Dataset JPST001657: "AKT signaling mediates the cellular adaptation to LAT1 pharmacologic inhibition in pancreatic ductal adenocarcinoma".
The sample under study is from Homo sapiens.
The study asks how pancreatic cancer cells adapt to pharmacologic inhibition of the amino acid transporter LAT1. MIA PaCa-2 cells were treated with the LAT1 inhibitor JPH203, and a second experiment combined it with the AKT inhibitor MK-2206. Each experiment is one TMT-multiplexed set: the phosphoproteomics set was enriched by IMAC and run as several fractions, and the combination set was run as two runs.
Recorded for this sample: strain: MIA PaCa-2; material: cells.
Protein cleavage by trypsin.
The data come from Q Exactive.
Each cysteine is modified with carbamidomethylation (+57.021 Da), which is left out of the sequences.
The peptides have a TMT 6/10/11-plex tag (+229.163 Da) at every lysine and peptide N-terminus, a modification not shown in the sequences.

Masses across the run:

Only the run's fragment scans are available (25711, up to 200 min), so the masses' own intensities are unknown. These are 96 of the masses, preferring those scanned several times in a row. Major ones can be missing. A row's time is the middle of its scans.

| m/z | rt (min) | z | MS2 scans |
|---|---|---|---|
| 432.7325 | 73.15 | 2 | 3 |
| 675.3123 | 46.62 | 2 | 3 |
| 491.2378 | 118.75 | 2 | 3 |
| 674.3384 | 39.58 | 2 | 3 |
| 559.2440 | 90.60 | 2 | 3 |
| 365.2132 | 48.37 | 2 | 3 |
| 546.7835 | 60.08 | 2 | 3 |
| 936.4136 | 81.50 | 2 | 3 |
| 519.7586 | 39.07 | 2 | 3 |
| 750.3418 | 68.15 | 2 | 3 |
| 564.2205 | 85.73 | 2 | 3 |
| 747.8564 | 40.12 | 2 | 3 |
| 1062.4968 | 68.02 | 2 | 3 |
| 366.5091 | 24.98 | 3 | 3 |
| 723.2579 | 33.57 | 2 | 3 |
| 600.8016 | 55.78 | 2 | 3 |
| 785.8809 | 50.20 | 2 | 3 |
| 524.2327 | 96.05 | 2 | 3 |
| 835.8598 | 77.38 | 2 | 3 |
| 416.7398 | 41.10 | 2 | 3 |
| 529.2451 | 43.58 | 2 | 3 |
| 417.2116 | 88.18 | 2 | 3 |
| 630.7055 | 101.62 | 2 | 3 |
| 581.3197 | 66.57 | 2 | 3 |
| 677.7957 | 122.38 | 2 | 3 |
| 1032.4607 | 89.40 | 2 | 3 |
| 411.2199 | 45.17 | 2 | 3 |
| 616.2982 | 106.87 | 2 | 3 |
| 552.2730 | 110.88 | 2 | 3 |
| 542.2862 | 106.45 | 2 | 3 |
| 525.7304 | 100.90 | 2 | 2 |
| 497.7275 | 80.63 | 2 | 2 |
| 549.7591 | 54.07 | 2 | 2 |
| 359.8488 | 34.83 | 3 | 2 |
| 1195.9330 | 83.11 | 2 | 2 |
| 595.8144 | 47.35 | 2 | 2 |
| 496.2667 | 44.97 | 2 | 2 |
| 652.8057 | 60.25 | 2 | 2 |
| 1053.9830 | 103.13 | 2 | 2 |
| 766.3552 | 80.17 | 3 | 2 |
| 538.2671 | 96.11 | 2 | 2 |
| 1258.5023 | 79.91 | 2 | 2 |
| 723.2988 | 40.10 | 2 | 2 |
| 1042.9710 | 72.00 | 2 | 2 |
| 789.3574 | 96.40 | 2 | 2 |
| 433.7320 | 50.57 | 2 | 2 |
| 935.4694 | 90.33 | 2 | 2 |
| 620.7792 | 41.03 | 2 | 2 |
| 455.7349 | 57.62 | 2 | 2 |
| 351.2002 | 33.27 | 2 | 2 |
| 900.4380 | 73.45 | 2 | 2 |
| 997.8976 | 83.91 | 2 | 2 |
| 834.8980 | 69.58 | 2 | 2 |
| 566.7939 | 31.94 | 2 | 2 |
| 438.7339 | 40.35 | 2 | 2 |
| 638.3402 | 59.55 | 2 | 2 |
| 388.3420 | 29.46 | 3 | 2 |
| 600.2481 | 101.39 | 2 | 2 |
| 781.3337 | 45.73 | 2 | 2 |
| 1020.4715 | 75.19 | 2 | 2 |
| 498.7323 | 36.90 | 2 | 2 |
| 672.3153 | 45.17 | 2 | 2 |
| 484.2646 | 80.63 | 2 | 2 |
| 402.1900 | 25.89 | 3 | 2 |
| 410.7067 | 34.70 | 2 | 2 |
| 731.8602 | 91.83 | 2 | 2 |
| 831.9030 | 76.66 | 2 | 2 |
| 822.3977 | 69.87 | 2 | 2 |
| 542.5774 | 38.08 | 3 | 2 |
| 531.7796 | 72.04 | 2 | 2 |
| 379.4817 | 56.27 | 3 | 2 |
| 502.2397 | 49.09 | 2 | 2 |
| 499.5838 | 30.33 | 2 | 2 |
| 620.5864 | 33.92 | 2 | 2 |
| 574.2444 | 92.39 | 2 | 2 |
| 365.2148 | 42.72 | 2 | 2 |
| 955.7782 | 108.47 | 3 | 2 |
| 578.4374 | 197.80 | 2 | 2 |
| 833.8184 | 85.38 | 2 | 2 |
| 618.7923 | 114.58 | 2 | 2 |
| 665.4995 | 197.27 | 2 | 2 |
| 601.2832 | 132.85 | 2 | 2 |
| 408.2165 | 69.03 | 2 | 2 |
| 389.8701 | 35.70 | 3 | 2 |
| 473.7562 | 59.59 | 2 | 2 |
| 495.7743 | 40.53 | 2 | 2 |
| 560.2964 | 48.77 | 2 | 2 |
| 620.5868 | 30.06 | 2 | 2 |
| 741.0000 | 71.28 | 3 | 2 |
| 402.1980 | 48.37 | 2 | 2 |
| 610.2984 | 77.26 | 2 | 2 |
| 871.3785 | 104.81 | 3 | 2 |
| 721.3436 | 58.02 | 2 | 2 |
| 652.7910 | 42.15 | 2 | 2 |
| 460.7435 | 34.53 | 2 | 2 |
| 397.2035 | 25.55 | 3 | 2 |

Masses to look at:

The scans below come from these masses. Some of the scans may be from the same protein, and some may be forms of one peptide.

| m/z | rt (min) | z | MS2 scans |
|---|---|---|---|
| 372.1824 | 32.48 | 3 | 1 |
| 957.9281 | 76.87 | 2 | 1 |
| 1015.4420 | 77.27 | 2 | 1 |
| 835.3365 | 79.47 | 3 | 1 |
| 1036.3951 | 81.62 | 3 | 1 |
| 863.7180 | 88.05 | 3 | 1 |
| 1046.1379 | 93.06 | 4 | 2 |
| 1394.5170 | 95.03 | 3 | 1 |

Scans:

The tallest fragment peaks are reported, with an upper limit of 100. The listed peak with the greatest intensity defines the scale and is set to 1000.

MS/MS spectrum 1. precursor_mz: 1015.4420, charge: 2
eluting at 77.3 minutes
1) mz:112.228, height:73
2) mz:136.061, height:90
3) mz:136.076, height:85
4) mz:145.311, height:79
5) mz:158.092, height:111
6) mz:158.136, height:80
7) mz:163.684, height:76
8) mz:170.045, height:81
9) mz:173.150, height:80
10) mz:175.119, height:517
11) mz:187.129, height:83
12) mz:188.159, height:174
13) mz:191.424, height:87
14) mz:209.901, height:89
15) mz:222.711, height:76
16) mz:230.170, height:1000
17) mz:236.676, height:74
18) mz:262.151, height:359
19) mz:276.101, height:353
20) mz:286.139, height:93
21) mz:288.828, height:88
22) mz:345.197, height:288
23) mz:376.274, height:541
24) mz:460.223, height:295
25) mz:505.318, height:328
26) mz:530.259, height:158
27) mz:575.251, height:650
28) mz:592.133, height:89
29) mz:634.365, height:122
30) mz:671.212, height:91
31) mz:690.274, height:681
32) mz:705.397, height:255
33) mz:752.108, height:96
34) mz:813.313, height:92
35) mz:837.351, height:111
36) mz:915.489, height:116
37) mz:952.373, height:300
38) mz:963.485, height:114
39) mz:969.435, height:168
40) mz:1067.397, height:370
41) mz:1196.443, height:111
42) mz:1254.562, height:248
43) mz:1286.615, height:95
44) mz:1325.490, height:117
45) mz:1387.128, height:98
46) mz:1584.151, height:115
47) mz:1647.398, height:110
Best hit: DDDDFDDEEAEEK
Conf.: very high
Peak assignments:
376.274  y1
505.318  y2
634.365  y3
705.397  y4
963.485  y6
345.197  b1
460.223  b2
575.251  b3
690.274  b4
837.351  b5
952.373  b6
1067.397  b7
1196.443  b8
1325.490  b9
230.170  intact tag

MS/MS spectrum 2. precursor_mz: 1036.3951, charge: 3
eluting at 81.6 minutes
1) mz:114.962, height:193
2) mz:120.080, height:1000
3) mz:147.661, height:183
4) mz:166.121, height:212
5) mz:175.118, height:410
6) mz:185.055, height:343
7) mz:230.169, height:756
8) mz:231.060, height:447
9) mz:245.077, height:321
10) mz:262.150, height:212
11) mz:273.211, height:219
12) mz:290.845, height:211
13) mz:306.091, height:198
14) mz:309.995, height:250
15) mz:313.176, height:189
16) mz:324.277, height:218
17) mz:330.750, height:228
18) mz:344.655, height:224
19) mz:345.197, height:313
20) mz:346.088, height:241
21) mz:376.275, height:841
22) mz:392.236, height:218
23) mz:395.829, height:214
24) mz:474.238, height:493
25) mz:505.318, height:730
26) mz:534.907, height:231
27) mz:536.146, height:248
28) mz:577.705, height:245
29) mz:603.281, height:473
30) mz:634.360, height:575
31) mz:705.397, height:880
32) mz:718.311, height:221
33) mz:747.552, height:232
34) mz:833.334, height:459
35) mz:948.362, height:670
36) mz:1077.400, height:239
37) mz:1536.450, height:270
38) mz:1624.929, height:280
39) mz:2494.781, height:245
Relative to scan 1, this peptide measures about 1077.29 Da heavier. The peaks in common include scan 1's b1, y1, y2, y3 and y4.
Best hit: DEEDDDEDDDDDDFDDEEAEEK
Conf.: very high
Peak assignments:
376.275  y1
505.318  y2
634.360  y3
705.397  y4
345.197  b1
474.238  b2
603.281  b3
718.311  b4
833.334  b5
948.362  b6
1077.400  b7
231.060  int DD
245.077  int ED
346.088  int DDD
120.080  immonium F
230.169  intact tag

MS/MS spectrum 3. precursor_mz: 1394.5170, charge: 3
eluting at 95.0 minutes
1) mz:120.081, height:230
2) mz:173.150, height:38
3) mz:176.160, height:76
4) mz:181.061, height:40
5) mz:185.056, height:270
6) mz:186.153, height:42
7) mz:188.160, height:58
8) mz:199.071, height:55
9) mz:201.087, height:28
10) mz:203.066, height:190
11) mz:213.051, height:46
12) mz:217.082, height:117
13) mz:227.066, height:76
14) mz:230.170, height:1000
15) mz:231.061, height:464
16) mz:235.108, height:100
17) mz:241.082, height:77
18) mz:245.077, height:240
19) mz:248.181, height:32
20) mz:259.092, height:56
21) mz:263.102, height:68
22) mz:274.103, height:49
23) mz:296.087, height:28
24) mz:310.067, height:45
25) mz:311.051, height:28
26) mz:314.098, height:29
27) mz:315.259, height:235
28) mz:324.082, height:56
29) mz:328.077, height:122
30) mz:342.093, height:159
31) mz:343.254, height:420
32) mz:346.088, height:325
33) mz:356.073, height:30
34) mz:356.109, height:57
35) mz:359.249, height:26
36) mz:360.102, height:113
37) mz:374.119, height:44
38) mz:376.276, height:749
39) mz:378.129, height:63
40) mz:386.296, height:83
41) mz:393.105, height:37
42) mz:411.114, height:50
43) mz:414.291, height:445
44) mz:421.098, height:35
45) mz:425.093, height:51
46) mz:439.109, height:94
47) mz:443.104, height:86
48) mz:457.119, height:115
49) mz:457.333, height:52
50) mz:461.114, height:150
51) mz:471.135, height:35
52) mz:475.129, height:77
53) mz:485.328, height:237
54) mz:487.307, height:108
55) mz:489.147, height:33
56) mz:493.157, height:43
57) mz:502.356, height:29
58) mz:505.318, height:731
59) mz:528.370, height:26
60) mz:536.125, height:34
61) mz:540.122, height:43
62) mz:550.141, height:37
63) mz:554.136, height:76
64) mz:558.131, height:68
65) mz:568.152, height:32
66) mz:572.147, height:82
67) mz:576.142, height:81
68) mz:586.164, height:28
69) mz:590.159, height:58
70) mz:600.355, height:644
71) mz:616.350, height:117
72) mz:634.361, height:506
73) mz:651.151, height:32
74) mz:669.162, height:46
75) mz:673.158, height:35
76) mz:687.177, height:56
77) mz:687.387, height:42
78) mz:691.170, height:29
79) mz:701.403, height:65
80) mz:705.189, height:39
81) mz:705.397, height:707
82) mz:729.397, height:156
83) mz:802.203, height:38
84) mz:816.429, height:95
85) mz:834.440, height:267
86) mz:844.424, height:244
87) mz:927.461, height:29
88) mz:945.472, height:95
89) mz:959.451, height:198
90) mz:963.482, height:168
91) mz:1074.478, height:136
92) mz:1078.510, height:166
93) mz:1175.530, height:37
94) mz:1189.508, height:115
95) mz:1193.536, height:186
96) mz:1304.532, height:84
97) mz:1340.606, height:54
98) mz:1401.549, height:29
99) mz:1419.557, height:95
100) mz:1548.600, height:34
Against scan 2, the neutral mass is about 1074.37 Da heavier. Shared peaks include scan 2's y1, y2, y3 and y4. Moved by the same mass: that scan's b1 to 1419.557 (b11 here), b2 to 1548.600 (b12 here).
Best hit: LAADEDDDDDDEEDDDEDDDDDDFDDEEAEEK
Conf.: very high
Peak assignments:
376.276  y1
505.318  y2
634.361  y3
705.397  y4
834.440  y5
963.482  y6
1078.510  y7
1193.536  y8
1340.606  y9
343.254  b1
414.291  b2
485.328  b3
600.355  b4
729.397  b5
844.424  b6
959.451  b7
1074.478  b8
1189.508  b9
1304.532  b10
1419.557  b11
1548.600  b12
359.249  y1-NH3
487.307  y2-H2O
616.350  y3-H2O
687.387  y4-H2O
816.429  y5-H2O
945.472  y6-H2O
1175.530  y8-H2O
1401.549  b11-H2O
315.259  a1
386.296  a2
457.333  a3
701.403  a5
201.087  int EA
203.066  int DD-CO
217.082  int DE-CO
227.066  int DE-H2O
231.061  int DD
235.108  int DF-CO
241.082  int EE-H2O
245.077  int DE
259.092  int EE
263.102  int DF
342.093  int DED-H2O
346.088  int DDD
356.109  int DEE-H2O
360.102  int DED
374.119  int DEE
378.129  int DDF
461.114  int DDDD
475.129  int DEDD
489.147  int DDEE
493.157  int DDDF
120.081  immonium F
230.170  intact tag

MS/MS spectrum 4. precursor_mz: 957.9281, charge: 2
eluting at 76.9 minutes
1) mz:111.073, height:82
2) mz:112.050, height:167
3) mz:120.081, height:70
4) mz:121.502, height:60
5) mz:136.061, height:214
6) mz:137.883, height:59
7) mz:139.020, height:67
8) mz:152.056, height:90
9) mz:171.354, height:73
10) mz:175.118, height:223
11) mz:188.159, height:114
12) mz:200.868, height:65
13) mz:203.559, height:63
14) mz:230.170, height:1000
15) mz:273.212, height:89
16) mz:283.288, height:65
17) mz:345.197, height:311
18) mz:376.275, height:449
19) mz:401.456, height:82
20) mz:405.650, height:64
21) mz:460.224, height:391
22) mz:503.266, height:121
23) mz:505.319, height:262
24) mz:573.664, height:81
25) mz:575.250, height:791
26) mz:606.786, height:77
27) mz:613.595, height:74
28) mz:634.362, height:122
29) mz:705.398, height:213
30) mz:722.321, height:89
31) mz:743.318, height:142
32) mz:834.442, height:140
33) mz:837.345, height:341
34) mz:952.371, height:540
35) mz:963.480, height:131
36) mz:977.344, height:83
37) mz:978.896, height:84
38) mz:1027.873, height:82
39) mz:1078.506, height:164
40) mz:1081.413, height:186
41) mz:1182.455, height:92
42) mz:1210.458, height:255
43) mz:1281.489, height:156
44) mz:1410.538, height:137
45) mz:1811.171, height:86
Relative to scan 1, the neutral mass is about 115.03 Da lighter. Shared peaks include that scan's b1, b2, b3, y1, y2, y3, y4 and y6. Shifted by that mass: that scan's b5 to 722.321 (b4 here), b6 to 837.345 (b5 here), b7 to 952.371 (b6 here), b8 to 1081.413 (b7 here), b9 to 1210.458 (b8 here).
Best hit: DDDFDDEEAEEK
Conf.: very high
Peak assignments:
376.275  y1
505.319  y2
634.362  y3
705.398  y4
834.442  y5
963.480  y6
1078.506  y7
345.197  b1
460.224  b2
575.250  b3
722.321  b4
837.345  b5
952.371  b6
1081.413  b7
1210.458  b8
1281.489  b9
1410.538  b10
1182.455  a8
120.081  immonium F
230.170  intact tag

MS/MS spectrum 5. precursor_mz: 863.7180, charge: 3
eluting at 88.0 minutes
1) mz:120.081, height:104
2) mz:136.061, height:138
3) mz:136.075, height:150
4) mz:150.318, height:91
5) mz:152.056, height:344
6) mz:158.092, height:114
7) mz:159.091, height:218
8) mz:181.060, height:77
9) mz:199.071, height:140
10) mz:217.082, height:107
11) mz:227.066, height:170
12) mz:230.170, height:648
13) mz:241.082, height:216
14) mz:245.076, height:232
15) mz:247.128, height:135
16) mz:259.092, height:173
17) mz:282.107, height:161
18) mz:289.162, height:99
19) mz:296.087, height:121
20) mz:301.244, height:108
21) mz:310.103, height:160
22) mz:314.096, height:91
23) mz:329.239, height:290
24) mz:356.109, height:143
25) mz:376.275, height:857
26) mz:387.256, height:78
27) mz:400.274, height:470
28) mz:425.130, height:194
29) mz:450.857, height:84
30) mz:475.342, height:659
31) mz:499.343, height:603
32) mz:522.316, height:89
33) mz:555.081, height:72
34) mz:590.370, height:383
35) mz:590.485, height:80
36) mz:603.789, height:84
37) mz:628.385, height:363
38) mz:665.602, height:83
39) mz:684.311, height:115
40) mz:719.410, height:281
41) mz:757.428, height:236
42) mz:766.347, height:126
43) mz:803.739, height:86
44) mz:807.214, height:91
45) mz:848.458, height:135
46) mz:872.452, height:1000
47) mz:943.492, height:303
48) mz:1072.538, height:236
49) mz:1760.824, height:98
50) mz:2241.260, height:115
Best hit: VAVEEDAES(ph)EDEEEEDVK
Conf.: very high
Peak assignments:
376.275  y1
475.342  y2
590.370  y3
719.410  y4
848.458  y5
329.239  b1
400.274  b2
499.343  b3
628.385  b4
757.428  b5
872.452  b6
943.492  b7
1072.538  b8
301.244  a1
217.082  int ED-CO
227.066  int ED-H2O
241.082  int EE-H2O
245.076  int ED
259.092  int EE
230.170  intact tag

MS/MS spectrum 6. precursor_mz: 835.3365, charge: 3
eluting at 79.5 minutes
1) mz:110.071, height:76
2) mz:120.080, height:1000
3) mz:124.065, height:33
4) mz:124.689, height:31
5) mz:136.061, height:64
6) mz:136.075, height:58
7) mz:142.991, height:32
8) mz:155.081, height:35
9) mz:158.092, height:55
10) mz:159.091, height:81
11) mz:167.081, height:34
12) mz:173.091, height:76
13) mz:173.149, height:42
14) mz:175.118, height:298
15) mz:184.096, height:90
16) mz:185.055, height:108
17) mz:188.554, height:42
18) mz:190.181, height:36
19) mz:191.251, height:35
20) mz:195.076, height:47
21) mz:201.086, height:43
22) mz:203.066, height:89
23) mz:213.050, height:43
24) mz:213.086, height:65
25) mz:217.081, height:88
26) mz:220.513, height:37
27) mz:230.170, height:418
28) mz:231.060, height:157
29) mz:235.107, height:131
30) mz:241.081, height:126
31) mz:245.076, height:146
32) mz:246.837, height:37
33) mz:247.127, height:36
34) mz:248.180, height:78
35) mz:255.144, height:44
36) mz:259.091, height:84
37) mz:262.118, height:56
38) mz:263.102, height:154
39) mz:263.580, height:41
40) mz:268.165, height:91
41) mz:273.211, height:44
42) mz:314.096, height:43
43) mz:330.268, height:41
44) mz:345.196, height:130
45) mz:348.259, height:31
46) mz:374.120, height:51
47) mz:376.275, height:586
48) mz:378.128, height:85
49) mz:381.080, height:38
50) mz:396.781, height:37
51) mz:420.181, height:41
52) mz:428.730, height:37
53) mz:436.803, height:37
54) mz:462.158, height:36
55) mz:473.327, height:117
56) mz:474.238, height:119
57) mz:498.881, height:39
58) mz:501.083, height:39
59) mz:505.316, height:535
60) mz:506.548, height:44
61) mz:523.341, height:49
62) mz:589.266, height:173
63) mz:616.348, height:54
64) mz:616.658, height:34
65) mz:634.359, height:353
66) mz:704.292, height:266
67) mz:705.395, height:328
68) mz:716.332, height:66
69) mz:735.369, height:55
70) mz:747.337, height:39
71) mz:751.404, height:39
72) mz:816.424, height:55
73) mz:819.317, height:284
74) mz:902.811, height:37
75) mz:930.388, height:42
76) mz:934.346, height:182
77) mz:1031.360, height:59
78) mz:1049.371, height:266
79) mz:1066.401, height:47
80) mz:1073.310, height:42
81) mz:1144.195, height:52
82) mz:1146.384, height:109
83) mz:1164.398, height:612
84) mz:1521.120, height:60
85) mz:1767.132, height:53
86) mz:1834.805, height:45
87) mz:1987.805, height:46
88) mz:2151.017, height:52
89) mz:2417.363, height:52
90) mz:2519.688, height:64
Relative to scan 1, the neutral mass is about 474.12 Da heavier. The peaks in common include scan 1's b1, y1, y2, y3 and y4. Shifted by that mass: that scan's b2 to 934.346 (b6 here), b3 to 1049.371 (b7 here), b4 to 1164.398 (b8 here).
Best hit: DEDDDDDDFDDEEAEEK
Conf.: very high
Peak assignments:
376.275  y1
505.316  y2
634.359  y3
705.395  y4
345.196  b1
474.238  b2
589.266  b3
704.292  b4
819.317  b5
934.346  b6
1049.371  b7
1164.398  b8
616.348  y3-H2O
816.424  y5-H2O
1031.360  b7-H2O
1146.384  b8-H2O
173.091  int EA-CO
201.086  int EA
203.066  int DD-CO
217.081  int ED-CO
231.060  int DD
235.107  int DF-CO
241.081  int EE-H2O
245.076  int ED
259.091  int EE
263.102  int DF
374.120  int DEE
378.128  int DDF
120.080  immonium F
230.170  intact tag

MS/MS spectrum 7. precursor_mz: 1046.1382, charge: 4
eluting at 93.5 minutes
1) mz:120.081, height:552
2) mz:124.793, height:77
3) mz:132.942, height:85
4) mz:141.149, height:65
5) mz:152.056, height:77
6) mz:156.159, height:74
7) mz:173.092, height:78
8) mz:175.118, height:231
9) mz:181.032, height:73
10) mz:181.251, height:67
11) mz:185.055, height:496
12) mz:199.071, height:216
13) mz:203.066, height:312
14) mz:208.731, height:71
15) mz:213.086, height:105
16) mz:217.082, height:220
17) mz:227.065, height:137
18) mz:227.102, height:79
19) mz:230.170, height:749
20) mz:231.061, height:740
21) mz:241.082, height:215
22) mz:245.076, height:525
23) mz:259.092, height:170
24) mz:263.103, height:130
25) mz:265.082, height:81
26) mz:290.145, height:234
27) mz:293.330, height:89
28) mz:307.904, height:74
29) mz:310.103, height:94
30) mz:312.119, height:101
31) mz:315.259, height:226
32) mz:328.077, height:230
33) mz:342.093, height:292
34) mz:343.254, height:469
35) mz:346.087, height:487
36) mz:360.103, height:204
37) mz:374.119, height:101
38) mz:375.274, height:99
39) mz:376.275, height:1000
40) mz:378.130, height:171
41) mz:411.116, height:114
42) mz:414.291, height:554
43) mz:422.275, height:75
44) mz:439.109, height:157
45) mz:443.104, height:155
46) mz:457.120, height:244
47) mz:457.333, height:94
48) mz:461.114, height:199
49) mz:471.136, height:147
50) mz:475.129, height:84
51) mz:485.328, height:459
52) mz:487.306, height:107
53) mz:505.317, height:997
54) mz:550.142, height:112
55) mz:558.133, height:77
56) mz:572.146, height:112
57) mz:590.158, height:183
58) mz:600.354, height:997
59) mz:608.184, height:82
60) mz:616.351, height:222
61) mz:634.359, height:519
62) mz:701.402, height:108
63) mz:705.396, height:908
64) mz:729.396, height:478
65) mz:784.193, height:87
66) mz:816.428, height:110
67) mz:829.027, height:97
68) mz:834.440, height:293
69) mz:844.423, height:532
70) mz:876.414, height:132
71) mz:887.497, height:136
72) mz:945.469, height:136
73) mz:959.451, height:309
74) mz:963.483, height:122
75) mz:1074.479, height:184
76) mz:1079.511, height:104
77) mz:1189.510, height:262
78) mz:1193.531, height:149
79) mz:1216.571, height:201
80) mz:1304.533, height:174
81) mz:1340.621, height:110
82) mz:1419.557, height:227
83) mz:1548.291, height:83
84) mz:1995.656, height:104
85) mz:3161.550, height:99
Same neutral mass as scan 3, at another charge, but 2 min earlier. Shared peaks include that scan's b11, y1, y2, y3, y4, y5, y6 and y8.
Best hit: LAADEDDDDDDEEDDDEDDDDDDFDDEEAEEK
Conf.: very high
Peak assignments:
376.275  y1
505.317  y2
634.359  y3
705.396  y4
834.440  y5
963.483  y6
1193.531  y8
343.254  b1
414.291  b2
485.328  b3
600.354  b4
729.396  b5
844.423  b6
959.451  b7
1074.479  b8
1189.510  b9
1304.533  b10
1419.557  b11
487.306  y2-H2O
616.351  y3-H2O
816.428  y5-H2O
945.469  y6-H2O
315.259  a1
457.333  a3
701.402  a5
203.066  int DD-CO
217.082  int DE-CO
227.065  int DE-H2O
231.061  int DD
241.082  int EE-H2O
245.076  int DE
259.092  int EE
263.103  int DF
342.093  int DED-H2O
346.087  int DDD
360.103  int DED
374.119  int DEE
378.130  int DDF
461.114  int DDDD
475.129  int DEDD
120.081  immonium F
230.170  intact tag

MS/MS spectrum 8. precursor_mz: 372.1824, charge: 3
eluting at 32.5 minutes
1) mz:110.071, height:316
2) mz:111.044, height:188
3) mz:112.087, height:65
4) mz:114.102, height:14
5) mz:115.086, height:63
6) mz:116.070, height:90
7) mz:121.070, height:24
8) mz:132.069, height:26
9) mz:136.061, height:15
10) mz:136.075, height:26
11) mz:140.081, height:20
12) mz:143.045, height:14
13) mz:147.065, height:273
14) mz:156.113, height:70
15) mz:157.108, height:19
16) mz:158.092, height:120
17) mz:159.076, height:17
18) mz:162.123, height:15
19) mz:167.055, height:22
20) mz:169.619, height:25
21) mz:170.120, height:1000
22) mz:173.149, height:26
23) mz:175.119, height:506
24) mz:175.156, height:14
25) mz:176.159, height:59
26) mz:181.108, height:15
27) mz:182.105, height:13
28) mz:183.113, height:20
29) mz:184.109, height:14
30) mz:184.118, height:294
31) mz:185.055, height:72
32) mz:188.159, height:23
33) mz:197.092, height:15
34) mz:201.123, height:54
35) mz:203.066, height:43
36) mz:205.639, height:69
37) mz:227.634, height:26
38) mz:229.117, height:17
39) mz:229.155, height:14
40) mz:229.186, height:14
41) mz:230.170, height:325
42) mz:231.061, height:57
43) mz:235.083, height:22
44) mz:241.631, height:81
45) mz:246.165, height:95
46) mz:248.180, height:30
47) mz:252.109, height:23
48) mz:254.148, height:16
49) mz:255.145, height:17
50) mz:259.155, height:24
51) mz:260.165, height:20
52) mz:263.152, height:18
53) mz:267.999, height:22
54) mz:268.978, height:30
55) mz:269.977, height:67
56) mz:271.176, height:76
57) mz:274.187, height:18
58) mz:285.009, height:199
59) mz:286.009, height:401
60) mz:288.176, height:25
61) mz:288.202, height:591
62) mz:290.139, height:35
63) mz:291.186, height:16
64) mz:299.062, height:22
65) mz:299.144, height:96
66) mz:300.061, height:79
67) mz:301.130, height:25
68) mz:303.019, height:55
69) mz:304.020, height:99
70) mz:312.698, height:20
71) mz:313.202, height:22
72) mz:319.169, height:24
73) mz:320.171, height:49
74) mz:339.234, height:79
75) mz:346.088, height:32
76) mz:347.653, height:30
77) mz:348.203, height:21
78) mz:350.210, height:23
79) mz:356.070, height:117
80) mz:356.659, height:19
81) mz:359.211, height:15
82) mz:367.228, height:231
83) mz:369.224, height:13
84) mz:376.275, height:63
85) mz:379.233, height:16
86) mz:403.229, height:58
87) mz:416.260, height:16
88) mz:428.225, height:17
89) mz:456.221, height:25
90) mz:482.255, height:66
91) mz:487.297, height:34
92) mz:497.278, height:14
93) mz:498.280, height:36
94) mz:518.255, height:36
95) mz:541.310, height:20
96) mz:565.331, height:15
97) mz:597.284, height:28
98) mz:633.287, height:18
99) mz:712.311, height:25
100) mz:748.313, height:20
Best hit: HDDDDIR
Conf.: very high
Peak assignments:
175.119  y1
288.202  y2
403.229  y3
518.255  y4
633.287  y5
748.313  y6
367.228  b1
184.118  b1++
482.255  b2
241.631  b2++
597.284  b3
299.144  b3++
712.311  b4
356.659  b4++
157.108  y1-H2O
158.092  y1-NH3
271.176  y2-NH3
290.139  b3-H2O++
347.653  b4-H2O++
339.234  a1
346.088  int DDD
110.071  immonium H
112.087  immonium R-NH3
230.170  intact tag

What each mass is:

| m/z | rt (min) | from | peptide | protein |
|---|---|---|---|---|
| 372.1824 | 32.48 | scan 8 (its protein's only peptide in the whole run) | HDDDDIR | MRC2 (rests on one peptide) |
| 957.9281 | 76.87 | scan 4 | DDDFDDEEAEEK | NPM1 |
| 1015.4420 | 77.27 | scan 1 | DDDDFDDEEAEEK | NPM1 |
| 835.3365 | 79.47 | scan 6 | DEDDDDDDFDDEEAEEK | NPM1 |
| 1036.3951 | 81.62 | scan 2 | DEEDDDEDDDDDDFDDEEAEEK | NPM1 |
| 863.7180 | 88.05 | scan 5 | VAVEEDAES(ph)EDEEEEDVK | NPM1 |
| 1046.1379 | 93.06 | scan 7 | LAADEDDDDDDEEDDDEDDDDDDFDDEEAEEK | NPM1 |
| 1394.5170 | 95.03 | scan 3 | LAADEDDDDDDEEDDDEDDDDDDFDDEEAEEK | NPM1 |

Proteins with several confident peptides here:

- Scans 1, 2, 3, 4, 5, 6 and 7: 6 peptides of Nucleophosmin (NPM1, P06748). These scans cover residues 117-134 and 158-189 of its 294 residues.